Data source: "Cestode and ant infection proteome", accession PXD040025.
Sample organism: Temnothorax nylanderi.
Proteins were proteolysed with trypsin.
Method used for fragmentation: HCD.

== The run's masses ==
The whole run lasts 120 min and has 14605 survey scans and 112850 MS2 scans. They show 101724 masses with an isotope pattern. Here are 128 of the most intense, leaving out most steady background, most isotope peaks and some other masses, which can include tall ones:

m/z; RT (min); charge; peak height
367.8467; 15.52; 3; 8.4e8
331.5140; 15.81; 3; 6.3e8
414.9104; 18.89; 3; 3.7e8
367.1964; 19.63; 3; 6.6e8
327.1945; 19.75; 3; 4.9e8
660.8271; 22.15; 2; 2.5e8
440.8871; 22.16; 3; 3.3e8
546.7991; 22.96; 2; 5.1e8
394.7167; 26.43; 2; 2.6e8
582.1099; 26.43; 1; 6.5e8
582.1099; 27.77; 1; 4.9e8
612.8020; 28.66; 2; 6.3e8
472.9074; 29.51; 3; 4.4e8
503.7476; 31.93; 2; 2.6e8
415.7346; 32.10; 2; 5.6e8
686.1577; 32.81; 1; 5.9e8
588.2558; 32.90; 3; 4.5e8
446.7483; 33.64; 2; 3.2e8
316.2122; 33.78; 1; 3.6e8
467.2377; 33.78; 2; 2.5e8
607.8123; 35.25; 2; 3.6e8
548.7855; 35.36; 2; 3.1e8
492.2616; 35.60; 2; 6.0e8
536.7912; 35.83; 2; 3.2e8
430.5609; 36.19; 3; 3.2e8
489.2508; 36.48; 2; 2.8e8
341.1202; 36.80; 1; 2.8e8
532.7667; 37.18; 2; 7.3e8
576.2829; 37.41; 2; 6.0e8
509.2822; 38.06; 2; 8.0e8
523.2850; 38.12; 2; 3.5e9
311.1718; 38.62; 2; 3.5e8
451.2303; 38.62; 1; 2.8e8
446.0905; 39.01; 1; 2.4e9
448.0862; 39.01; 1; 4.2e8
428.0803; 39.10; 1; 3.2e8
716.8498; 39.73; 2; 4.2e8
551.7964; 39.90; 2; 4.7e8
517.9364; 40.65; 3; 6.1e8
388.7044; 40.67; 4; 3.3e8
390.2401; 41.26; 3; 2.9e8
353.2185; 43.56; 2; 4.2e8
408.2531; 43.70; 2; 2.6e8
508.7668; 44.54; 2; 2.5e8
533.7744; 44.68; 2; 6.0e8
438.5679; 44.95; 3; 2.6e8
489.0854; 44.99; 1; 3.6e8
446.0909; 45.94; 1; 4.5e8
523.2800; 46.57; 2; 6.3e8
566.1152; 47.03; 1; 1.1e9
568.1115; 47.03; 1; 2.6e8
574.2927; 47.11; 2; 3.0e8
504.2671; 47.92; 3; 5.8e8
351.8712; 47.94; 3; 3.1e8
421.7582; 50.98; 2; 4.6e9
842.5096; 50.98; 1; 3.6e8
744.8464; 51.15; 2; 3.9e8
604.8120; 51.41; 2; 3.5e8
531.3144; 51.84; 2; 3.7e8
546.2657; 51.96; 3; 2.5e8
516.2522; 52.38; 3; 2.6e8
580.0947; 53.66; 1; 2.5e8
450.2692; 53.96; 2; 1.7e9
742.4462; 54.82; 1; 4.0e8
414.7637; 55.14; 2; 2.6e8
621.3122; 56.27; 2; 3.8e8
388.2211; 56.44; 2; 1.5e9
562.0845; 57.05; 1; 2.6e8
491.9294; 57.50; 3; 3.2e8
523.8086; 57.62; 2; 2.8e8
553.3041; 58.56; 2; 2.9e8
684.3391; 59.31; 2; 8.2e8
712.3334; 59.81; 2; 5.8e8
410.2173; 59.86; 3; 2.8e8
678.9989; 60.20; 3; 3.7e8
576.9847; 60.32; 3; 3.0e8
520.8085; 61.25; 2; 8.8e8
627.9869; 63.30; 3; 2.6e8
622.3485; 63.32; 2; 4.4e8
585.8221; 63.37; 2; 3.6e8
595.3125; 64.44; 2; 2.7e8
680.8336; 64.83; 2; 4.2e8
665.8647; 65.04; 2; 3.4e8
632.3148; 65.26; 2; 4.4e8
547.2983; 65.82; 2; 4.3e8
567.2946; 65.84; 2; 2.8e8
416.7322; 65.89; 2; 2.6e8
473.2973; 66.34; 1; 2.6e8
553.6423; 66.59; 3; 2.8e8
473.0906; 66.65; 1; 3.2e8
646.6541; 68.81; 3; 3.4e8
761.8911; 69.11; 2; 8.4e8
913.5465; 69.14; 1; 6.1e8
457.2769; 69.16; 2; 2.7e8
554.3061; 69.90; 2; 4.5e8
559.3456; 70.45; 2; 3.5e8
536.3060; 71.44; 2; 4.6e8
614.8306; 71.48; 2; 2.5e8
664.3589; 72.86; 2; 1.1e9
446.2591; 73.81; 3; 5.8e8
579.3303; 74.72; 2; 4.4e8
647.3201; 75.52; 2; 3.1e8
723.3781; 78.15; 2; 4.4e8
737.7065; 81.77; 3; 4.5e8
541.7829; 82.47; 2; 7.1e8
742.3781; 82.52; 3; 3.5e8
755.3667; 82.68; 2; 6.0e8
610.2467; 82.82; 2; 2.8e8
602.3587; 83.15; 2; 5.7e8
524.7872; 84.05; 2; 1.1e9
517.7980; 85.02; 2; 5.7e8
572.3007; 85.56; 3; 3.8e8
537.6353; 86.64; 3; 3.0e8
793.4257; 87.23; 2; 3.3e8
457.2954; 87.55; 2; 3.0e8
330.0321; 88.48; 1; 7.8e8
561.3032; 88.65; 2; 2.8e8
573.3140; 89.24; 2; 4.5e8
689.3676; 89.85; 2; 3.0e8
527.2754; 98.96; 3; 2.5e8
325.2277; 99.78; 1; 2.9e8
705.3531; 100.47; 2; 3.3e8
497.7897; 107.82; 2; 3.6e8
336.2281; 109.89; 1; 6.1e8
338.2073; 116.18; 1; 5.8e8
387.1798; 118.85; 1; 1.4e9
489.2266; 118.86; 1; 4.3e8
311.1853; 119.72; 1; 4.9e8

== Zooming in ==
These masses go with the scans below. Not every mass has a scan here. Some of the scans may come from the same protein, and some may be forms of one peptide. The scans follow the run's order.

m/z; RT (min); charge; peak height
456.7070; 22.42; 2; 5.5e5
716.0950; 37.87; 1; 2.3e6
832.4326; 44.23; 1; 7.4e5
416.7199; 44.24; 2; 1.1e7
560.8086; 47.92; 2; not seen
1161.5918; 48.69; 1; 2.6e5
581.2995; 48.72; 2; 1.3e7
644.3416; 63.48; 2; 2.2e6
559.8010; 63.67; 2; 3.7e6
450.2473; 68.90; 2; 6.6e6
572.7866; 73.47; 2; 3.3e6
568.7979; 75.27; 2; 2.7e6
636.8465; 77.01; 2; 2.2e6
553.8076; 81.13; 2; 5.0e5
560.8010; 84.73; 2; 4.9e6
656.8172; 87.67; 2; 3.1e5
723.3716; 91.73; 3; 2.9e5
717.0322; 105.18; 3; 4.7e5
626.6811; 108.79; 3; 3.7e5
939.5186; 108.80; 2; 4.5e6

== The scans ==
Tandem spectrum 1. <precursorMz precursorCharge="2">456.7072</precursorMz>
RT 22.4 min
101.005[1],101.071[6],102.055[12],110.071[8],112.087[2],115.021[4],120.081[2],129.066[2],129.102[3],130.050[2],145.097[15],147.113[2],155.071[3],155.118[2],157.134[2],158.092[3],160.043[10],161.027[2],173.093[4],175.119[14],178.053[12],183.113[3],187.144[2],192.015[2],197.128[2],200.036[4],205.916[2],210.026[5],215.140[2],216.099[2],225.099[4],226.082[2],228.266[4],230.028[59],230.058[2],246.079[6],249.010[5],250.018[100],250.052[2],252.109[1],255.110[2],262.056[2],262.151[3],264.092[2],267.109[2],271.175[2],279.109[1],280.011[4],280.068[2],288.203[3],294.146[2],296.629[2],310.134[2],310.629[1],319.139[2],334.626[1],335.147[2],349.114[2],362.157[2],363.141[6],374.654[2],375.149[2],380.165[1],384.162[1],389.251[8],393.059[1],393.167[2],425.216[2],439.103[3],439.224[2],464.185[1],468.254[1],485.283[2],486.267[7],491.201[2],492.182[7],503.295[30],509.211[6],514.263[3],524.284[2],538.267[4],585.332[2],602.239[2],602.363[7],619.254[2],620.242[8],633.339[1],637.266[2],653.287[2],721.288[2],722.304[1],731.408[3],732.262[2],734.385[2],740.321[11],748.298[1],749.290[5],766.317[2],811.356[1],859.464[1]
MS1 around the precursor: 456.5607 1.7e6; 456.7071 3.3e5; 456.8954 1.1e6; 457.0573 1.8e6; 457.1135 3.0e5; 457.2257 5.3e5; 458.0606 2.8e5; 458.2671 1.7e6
Top candidate: TASDFESR (confidence 90%)
Fragment ions: y1 at 175.119, y2 at 262.151, y4 at 538.267, y5 at 653.287, y6 at 740.321, y7 at 811.356, b2 at 173.093, b4 at 375.149, y1-NH3 at 158.092, y6-H2O at 722.304, y6-NH3^2 at 362.157, a2 at 145.097, imm. E at 102.055, imm. R-NH3 at 112.087, imm. F at 120.081

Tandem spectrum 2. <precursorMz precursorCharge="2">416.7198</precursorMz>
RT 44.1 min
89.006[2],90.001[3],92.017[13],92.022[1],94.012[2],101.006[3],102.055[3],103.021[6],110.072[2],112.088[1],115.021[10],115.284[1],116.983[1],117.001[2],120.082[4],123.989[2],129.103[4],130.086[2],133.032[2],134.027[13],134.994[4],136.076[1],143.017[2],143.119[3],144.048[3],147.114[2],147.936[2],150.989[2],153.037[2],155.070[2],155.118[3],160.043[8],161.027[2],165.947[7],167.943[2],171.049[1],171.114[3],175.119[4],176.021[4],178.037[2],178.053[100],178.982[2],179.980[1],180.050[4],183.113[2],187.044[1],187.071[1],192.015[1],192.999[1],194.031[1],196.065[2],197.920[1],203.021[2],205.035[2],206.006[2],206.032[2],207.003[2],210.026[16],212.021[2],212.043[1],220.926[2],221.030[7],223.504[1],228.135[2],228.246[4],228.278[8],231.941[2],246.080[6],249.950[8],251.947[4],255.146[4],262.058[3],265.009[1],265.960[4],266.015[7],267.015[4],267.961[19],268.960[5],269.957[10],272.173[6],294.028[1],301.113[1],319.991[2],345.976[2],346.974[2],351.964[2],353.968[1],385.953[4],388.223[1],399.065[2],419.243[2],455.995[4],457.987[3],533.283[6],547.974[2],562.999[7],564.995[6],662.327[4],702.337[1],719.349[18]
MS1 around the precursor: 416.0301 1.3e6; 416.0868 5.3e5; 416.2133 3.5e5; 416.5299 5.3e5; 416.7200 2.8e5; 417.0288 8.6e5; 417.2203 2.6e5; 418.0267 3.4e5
Top candidate: LGENFPR (confidence 90%)
Fragment ions: y1 at 175.119, y2 at 272.173, y3 at 419.243, y4 at 533.283, y5 at 662.327, y6 at 719.349, b2 at 171.114, y2-NH3 at 255.146, a2 at 143.119, imm. E at 102.055, imm. R-NH3 at 112.088, imm. F at 120.082

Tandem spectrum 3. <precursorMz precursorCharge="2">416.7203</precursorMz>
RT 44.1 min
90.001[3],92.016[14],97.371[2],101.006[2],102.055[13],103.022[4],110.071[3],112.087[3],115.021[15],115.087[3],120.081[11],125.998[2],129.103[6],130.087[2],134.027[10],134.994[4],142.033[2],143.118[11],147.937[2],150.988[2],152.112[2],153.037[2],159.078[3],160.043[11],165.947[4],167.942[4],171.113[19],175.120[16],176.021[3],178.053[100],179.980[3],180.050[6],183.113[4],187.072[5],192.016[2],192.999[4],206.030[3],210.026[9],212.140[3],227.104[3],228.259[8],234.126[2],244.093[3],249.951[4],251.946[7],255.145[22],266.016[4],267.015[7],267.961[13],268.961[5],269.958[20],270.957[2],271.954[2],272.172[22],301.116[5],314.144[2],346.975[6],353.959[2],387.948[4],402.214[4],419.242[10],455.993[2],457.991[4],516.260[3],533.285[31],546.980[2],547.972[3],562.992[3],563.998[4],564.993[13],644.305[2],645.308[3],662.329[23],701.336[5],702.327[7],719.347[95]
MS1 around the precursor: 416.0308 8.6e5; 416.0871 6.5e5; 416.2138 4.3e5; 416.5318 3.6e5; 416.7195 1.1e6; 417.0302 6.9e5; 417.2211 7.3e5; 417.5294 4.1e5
The same precursor as scan 2 and at about the same time. The peaks in common include scan 2's b2, y1, y2, y3, y4, y5 and y6.
Top candidate: LGENFPR (confidence 99%)
Fragment ions: y1 at 175.120, y2 at 272.172, y3 at 419.242, y4 at 533.285, y5 at 662.329, y6 at 719.347, b2 at 171.113, y2-NH3 at 255.145, y3-NH3 at 402.214, y4-NH3 at 516.260, y5-NH3 at 645.308, y6-H2O at 701.336, y6-NH3 at 702.327, a2 at 143.118, int GE-CO at 159.078, int GE at 187.072, int EN at 244.093, int GEN at 301.116, imm. E at 102.055, imm. R-NH3 at 112.087, imm. F at 120.081

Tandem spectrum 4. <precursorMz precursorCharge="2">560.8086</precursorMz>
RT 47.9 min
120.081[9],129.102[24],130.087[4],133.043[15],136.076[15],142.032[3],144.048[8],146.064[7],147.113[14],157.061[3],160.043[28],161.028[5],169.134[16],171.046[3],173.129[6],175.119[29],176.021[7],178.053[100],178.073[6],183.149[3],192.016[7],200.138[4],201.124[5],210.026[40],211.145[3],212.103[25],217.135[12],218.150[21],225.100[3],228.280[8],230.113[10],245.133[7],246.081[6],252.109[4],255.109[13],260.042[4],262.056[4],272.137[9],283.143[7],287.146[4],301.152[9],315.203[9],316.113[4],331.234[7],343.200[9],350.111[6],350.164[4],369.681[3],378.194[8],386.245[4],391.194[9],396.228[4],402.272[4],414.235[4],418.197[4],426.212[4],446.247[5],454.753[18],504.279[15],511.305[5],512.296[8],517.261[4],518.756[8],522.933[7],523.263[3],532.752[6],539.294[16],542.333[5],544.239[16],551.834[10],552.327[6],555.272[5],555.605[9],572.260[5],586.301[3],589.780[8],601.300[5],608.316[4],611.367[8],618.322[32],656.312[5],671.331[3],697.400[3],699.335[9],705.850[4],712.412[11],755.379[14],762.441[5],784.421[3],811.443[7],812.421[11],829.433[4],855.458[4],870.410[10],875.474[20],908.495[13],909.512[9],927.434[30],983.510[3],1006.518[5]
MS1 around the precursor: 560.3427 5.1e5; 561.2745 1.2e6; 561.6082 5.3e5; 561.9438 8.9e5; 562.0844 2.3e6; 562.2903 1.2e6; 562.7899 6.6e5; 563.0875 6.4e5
Top candidate: LMYTVSHIR via the M+1 peak (confidence 80%)
Fragment ions: y1 at 175.119, y4 at 512.296, y5 at 611.367, y6 at 712.412, y7 at 875.474, y8 at 1006.518, b2 at 245.133, b5 at 608.316, a2 at 217.135, imm. Y at 136.076

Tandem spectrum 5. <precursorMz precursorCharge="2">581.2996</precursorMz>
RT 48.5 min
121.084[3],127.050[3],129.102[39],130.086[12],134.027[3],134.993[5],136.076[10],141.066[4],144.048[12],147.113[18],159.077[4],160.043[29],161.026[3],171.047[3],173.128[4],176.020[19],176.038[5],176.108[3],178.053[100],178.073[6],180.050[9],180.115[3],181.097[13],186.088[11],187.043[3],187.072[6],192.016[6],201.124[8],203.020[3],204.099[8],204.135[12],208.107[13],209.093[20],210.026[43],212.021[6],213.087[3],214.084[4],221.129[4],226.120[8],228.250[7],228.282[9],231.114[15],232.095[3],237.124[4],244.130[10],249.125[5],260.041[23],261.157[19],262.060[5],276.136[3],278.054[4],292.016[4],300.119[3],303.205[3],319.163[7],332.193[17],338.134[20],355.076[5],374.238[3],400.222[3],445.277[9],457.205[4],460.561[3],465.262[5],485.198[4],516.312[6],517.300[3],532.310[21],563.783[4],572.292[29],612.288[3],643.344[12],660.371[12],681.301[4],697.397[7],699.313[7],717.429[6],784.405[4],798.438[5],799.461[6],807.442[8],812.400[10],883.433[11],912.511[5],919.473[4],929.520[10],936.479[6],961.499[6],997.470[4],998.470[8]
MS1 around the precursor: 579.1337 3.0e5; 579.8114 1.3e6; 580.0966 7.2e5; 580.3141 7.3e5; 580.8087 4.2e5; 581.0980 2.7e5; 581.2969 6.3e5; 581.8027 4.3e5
Top candidate: QPEFQSLANK (confidence 99%)
Fragment ions: y1 at 147.113, y2 at 261.157, y3 at 332.193, y4 at 445.277, y5 at 532.310, y6 at 660.371, y7 at 807.442, y8 at 936.479, b2 at 226.120, y1-H2O at 129.102, y1-NH3 at 130.086, y2-NH3 at 244.130, y6-NH3 at 643.344, b2-H2O at 208.107, b2-NH3 at 209.093, b3-NH3 at 338.134, b4-NH3 at 485.198, b5-H2O at 612.288, b6-H2O at 699.313, b7-H2O at 812.400, b8-H2O at 883.433, b9-H2O at 997.470, b9-NH3 at 998.470, prec-H2O^2 at 572.292, int QSLA at 400.222

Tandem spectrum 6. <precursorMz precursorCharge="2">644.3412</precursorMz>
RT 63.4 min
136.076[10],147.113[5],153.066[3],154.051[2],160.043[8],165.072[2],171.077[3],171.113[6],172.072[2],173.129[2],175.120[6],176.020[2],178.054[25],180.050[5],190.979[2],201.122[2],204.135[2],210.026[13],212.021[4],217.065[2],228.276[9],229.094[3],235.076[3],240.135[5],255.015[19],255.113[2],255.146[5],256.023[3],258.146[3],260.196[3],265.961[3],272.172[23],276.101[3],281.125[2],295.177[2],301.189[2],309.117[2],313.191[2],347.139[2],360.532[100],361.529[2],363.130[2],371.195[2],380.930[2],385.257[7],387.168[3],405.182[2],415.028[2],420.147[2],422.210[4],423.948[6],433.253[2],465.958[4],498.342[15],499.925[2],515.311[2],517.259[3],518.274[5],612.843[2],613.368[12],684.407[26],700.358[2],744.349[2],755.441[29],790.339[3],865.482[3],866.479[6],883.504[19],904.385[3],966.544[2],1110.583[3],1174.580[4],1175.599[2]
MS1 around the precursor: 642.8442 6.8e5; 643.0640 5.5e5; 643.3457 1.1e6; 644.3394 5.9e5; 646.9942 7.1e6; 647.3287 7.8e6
Top candidate: LGSM[Oxidation]QAADIIPR (confidence 99%)
Fragment ions: y1 at 175.120, y2 at 272.172, y3 at 385.257, y4 at 498.342, y5 at 613.368, y6 at 684.407, y7 at 755.441, y8 at 883.504, b2 at 171.113, b3 at 258.146, b4 at 405.182, b8 at 790.339, y2-NH3 at 255.146, y8-NH3 at 866.479, y8-H2O^2 at 433.253, y9-CH4SO at 966.544, b3-H2O at 240.135, b4-H2O at 387.168, int M[Oxidation]QA at 347.139, int AADI at 371.195

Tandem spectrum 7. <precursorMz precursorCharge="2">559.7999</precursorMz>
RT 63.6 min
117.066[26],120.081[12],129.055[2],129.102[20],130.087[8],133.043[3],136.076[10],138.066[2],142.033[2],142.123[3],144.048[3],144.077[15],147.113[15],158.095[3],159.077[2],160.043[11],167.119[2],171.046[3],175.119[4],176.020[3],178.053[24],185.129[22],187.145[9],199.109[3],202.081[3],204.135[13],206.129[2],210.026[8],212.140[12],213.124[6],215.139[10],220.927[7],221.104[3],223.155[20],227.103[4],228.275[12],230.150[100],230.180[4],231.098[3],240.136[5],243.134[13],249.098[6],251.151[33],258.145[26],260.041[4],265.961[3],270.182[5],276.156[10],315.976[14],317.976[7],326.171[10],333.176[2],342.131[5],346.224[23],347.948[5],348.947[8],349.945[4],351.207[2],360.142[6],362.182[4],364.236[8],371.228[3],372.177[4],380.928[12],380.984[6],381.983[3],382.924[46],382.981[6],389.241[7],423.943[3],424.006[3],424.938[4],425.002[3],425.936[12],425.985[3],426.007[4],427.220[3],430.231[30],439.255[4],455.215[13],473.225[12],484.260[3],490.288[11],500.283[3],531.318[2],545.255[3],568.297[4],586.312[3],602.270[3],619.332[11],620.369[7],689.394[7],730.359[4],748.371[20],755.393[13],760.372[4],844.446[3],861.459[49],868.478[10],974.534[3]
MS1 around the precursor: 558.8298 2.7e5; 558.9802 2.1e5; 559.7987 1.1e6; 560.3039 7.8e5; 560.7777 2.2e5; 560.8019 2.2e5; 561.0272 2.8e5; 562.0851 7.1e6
Top candidate: [Carbamidomethyl]-SIIEETIEK (confidence 80%)
Fragment ions: y1 at 147.113, y2 at 276.156, y3 at 389.241, y4 at 490.288, y5 at 619.332, y6 at 748.371, y7 at 861.459, y8 at 974.534, b2 at 258.145, b3 at 371.228, b6 at 730.359, y1-H2O at 129.102, y1-NH3 at 130.087, b2-H2O at 240.136, a1 at 117.066, a2 at 230.150, int EET-H2O at 342.131, int EET at 360.142, int IEE at 372.177, int IEET at 473.225

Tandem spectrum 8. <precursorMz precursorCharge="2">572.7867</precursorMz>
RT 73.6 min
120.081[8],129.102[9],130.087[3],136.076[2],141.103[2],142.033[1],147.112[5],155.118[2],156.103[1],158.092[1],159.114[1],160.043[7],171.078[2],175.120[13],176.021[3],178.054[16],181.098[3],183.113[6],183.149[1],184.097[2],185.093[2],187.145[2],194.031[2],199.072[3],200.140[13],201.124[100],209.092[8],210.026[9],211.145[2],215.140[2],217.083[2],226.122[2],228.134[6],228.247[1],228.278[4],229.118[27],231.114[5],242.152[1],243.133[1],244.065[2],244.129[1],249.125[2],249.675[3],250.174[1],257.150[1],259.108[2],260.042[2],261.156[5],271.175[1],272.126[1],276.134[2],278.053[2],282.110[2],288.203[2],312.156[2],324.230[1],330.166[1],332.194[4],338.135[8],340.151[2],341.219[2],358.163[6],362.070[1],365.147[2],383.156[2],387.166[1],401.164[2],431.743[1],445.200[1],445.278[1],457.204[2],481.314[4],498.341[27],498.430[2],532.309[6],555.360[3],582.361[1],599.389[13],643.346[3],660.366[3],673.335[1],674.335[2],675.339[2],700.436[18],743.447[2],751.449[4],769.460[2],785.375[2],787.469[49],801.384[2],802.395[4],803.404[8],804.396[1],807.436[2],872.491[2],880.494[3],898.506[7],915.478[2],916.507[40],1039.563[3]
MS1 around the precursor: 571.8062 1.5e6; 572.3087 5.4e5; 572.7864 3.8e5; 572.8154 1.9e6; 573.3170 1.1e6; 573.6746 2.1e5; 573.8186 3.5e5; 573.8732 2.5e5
Relative to scan 5, the neutral mass is about 17.03 Da lighter. Shared peaks include that scan's y1, y2, y3, y4, y5, y6 and y7. Moved by the same mass: scan 5's b2 to 209.092.
Top candidate: [Gln->pyro-Glu]-QPEFQSLANK (confidence 90%)
Fragment ions: y1 at 147.112, y2 at 261.156, y3 at 332.194, y4 at 445.278, y5 at 532.309, y6 at 660.366, y7 at 807.436, b2 at 209.092, b3 at 338.135, y1-H2O at 129.102, y1-NH3 at 130.087, y2-NH3 at 244.129, y6-NH3 at 643.346, a2 at 181.098, imm. F at 120.081

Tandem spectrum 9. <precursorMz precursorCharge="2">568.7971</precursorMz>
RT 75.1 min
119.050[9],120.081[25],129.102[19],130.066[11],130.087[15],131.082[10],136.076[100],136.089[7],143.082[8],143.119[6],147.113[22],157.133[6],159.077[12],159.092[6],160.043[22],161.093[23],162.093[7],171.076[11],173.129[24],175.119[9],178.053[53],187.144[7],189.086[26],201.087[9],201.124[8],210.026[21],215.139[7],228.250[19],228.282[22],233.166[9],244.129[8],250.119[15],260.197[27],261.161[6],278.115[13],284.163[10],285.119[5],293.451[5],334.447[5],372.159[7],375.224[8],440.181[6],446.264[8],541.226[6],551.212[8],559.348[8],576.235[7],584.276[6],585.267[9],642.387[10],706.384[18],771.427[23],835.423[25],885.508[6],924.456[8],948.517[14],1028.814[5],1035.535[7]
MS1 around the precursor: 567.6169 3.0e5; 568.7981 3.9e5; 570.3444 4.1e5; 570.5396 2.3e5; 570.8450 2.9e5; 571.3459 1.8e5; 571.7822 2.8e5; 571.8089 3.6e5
Top candidate: TSIEM[Oxidation]LADLK (confidence 99%)
Fragment ions: y1 at 147.113, y2 at 260.197, y3 at 375.224, y4 at 446.264, y5 at 559.348, y6 at 706.384, y7 at 835.423, y8 at 948.517, y9 at 1035.535, b2 at 189.086, y1-H2O at 129.102, y1-NH3 at 130.087, y6-CH4SO at 642.387, y7-CH4SO at 771.427, b2-H2O at 171.076, b3-H2O at 284.163, a2 at 161.093

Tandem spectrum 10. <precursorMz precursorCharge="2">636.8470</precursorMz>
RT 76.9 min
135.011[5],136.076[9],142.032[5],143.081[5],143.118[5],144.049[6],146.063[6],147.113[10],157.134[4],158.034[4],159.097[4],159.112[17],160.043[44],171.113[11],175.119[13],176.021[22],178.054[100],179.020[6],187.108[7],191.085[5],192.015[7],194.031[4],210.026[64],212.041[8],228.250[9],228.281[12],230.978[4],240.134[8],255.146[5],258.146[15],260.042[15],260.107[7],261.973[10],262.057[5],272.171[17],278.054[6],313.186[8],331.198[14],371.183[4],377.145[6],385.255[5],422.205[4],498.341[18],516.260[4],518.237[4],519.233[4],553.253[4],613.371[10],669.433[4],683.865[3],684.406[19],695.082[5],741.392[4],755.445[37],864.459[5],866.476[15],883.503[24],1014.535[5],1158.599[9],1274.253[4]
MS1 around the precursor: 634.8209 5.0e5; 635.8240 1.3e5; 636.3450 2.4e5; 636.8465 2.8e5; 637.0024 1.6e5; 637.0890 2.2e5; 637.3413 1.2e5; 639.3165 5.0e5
Top candidate: LGSMQAADIIPR via the M+1 peak (confidence 99%)
Fragment ions: y1 at 175.119, y2 at 272.171, y3 at 385.255, y4 at 498.341, y5 at 613.371, y6 at 684.406, y7 at 755.445, y8 at 883.503, y9 at 1014.535, y11 at 1158.599, b2 at 171.113, b3 at 258.146, y2-NH3 at 255.146, y8-NH3 at 866.476, b3-H2O at 240.134, a2 at 143.118

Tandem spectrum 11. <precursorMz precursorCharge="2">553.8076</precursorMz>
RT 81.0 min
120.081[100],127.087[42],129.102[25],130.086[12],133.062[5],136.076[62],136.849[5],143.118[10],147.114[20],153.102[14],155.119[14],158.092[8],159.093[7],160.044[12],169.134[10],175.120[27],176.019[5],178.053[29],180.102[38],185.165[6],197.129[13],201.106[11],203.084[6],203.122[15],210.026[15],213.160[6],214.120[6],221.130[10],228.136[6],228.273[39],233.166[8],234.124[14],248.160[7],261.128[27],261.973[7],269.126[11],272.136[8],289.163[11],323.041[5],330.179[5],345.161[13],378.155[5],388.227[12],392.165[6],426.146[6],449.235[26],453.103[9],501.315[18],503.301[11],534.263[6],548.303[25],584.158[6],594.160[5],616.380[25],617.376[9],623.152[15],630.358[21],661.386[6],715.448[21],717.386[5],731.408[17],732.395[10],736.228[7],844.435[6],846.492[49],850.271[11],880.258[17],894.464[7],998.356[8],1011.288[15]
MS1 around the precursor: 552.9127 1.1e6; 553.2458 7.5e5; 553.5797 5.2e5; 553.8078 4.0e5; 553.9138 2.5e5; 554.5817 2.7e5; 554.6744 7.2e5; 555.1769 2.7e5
Top candidate: LM[Oxidation]MVITLNR (confidence 99%)
Fragment ions: y1 at 175.120, y2 at 289.163, y4 at 503.301, y5 at 616.380, y6 at 715.448, y7 at 846.492, b2 at 261.128, b3 at 392.165, y1-NH3 at 158.092, y2-NH3 at 272.136, b2-CH4SO at 197.129

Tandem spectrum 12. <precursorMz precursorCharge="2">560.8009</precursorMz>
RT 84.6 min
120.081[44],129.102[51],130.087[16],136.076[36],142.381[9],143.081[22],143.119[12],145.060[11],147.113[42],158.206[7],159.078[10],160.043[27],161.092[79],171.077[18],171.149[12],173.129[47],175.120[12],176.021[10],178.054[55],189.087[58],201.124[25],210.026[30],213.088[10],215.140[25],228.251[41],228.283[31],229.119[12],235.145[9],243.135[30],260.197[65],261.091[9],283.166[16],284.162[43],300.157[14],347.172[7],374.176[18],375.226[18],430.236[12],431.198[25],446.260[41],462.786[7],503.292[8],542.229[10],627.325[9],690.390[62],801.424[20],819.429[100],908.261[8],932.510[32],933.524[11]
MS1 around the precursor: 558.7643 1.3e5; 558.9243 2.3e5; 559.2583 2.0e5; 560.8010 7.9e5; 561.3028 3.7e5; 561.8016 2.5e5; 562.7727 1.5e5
Relative to scan 9, this peptide measures about 15.99 Da lighter. Recurring here: that scan's b2, y1, y2, y3 and y4. Shifted by that mass: scan 9's y6 to 690.390, y7 to 819.429, y8 to 932.510.
Top candidate: TSIEMLADLK (confidence 99%)
Fragment ions: y1 at 147.113, y2 at 260.197, y3 at 375.226, y4 at 446.260, y6 at 690.390, y7 at 819.429, y8 at 932.510, b2 at 189.087, y1-H2O at 129.102, y1-NH3 at 130.087, y7-H2O at 801.424, b2-H2O at 171.077, b3-H2O at 284.162, a2 at 161.092, int SI-CO at 173.129, int SI at 201.124, int IE-CO at 215.140, int DL at 229.119, int IE at 243.135, int EM at 261.091, int LAD at 300.157, int IEM at 374.176, int MLAD at 431.198

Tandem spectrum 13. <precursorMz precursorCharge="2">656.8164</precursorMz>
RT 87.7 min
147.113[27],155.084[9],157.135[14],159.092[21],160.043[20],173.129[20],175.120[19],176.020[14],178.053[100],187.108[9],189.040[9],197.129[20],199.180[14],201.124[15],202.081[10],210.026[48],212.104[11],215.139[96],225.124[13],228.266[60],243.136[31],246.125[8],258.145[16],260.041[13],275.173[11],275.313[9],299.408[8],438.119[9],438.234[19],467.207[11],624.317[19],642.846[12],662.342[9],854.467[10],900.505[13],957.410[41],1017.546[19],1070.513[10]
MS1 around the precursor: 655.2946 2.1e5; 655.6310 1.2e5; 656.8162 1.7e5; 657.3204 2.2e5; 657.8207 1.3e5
Top candidate: ELLSDMWYQK (confidence 99%)
Fragment ions: y1 at 147.113, y2 at 275.173, y3 at 438.234, y4 at 624.317, y7 at 957.410, y8 at 1070.513, b2 at 243.136, y2-NH3 at 258.145, b2-H2O at 225.124, a2 at 215.139, imm. W at 159.092

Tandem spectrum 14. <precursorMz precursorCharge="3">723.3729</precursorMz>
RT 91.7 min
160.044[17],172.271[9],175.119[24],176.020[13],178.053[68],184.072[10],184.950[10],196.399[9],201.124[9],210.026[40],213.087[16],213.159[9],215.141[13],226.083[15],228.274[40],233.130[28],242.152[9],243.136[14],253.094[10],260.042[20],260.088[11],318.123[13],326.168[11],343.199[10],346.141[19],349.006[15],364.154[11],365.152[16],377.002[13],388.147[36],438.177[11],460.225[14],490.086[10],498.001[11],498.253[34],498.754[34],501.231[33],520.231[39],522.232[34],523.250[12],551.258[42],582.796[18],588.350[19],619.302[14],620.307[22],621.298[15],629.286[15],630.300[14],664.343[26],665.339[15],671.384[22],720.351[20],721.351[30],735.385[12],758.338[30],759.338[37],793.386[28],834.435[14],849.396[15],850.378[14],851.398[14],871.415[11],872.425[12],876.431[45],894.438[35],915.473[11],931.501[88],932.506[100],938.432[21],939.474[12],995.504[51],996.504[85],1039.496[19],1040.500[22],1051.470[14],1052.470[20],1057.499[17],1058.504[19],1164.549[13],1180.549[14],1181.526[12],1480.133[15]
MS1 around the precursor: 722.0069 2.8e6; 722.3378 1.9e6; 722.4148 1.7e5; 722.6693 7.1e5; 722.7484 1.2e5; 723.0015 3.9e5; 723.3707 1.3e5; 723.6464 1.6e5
Top candidate: HDNALLETYIPYM[Oxidation]ATQLR via the M+3 peak (confidence 90%)
Fragment ions: y1 at 175.119, y5 at 588.350, y6 at 735.385, y8 at 995.504, y8^2 at 498.253, b2 at 253.094, b3^2 at 184.072, b4 at 438.177, b5 at 551.258, b6 at 664.343, b7 at 793.386, b8 at 894.438, b9 at 1057.499, y6-CH4SO at 671.384, y8-CH4SO at 931.501, b8-H2O at 876.431, b9-H2O at 1039.496, int TQL at 343.199, y8^2 iso1 at 498.754, y8-CH4SO iso1 at 932.506, y8 iso1 at 996.504, b9-H2O iso1 at 1040.500, b9 iso1 at 1058.504

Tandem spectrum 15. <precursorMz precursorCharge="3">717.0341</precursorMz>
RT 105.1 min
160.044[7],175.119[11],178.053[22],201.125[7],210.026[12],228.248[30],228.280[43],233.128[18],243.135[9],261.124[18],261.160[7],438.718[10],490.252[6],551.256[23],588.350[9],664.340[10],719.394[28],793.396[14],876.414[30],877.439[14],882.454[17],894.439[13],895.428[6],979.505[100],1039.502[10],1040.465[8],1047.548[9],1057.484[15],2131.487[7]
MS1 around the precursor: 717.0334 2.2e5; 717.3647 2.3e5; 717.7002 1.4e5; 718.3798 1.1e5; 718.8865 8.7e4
Top candidate: HDNALLETYIPYMATQLR (confidence 99%)
Fragment ions: y1 at 175.119, y5 at 588.350, y6 at 719.394, y7 at 882.454, y8 at 979.505, y8^2 at 490.252, b5 at 551.256, b6 at 664.340, b7 at 793.396, b8 at 894.439, b9 at 1057.484, b8-H2O at 876.414, b8-H2O^2 at 438.718, b9-H2O at 1039.502, b9-NH3 at 1040.465, int PY-CO at 233.128, int LE at 243.135, int PY at 261.124

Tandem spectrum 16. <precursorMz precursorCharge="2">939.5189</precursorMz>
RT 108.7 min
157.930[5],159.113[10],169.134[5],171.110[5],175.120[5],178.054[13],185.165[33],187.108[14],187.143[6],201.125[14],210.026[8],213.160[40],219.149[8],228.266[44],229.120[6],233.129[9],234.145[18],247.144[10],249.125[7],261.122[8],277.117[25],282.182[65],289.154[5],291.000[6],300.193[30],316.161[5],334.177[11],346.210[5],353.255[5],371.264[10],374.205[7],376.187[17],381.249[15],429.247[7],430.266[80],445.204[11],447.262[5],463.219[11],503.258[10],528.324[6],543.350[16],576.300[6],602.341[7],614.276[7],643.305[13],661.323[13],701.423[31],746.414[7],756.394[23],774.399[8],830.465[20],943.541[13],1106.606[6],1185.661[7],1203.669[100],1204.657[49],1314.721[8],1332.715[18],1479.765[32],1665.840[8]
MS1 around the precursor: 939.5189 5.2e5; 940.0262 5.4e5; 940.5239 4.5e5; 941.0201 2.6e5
Top candidate: VLSVFEPYLEGTLPVSK (confidence 99%)
Fragment ions: y2 at 234.145, y4 at 430.266, y5 at 543.350, y7 at 701.423, y8 at 830.465, y9 at 943.541, y10 at 1106.606, y11 at 1203.669, y11^2 at 602.341, y12 at 1332.715, y13 at 1479.765, b2 at 213.160, b3 at 300.193, y11-H2O at 1185.661, b3-H2O at 282.182, b4-H2O at 381.249, b5-H2O at 528.324, a2 at 185.165, int SV-CO at 159.113, int SV at 187.108, int LS at 201.125, int VF-CO at 219.149, int PY-CO at 233.129, int VF at 247.144, int FE-CO at 249.125, int PY at 261.122, int FE at 277.117, int SVF at 334.177, int PYL at 374.205, int VFE at 376.187, int LSVF at 447.262, int SVFE at 463.219, int PYLEGT at 661.323

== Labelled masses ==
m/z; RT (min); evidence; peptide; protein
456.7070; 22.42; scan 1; TASDFESR; Vitellogenin (A0A4S2JB42)
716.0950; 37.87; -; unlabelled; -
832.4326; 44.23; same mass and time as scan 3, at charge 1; LGENFPR; Vitellogenin (A0A4S2JB42)
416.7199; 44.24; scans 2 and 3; LGENFPR; Vitellogenin (A0A4S2JB42)
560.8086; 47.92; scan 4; LMYTVSHIR via the M+1 peak (uncertain); Vitellogenin (A0A4S2JB42), if the peptide is right
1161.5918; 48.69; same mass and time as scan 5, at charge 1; QPEFQSLANK; Vitellogenin (A0A4S2JB42)
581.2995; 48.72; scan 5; QPEFQSLANK; Vitellogenin (A0A4S2JB42)
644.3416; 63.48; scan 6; LGSM[Oxidation]QAADIIPR; Vitellogenin (A0A4S2JB42)
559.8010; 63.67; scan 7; [Carbamidomethyl]-SIIEETIEK (uncertain); Vitellogenin (A0A4S2JB42), if the peptide is right
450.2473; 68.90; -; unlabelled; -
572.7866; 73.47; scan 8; [Gln->pyro-Glu]-QPEFQSLANK; Vitellogenin (A0A4S2JB42)
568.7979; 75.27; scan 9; TSIEM[Oxidation]LADLK; Vitellogenin (A0A4S2JB42)
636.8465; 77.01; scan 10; LGSMQAADIIPR via the M+1 peak; Vitellogenin (A0A4S2JB42)
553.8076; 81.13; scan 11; LM[Oxidation]MVITLNR; Vitellogenin (A0A4S2JB42)
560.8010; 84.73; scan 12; TSIEMLADLK; Vitellogenin (A0A4S2JB42)
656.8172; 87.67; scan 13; ELLSDMWYQK; Vitellogenin (A0A4S2JB42)
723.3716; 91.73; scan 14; HDNALLETYIPYM[Oxidation]ATQLR via the M+3 peak; Vitellogenin (A0A4S2JB42)
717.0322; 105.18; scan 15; HDNALLETYIPYMATQLR; Vitellogenin (A0A4S2JB42)
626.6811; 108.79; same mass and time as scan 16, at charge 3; VLSVFEPYLEGTLPVSK; Vitellogenin (A0A4S2JB42)
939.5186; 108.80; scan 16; VLSVFEPYLEGTLPVSK; Vitellogenin (A0A4S2JB42)

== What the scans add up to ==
- Scans 1, 2, 3, 5, 6, 8, 9, 10, 11, 12, 13, 14, 15 and 16: 9 peptides of Vitellogenin (DBV15_01195, A0A4S2JB42, Temnothorax longispinosus). These scans cover residues 3446-3457, 3524-3541, 3567-3583, 3587-3602, 3660-3679, 3757-3766 and 3813-3820 of its 4541 residues. Scans 4 and 7 may belong here too.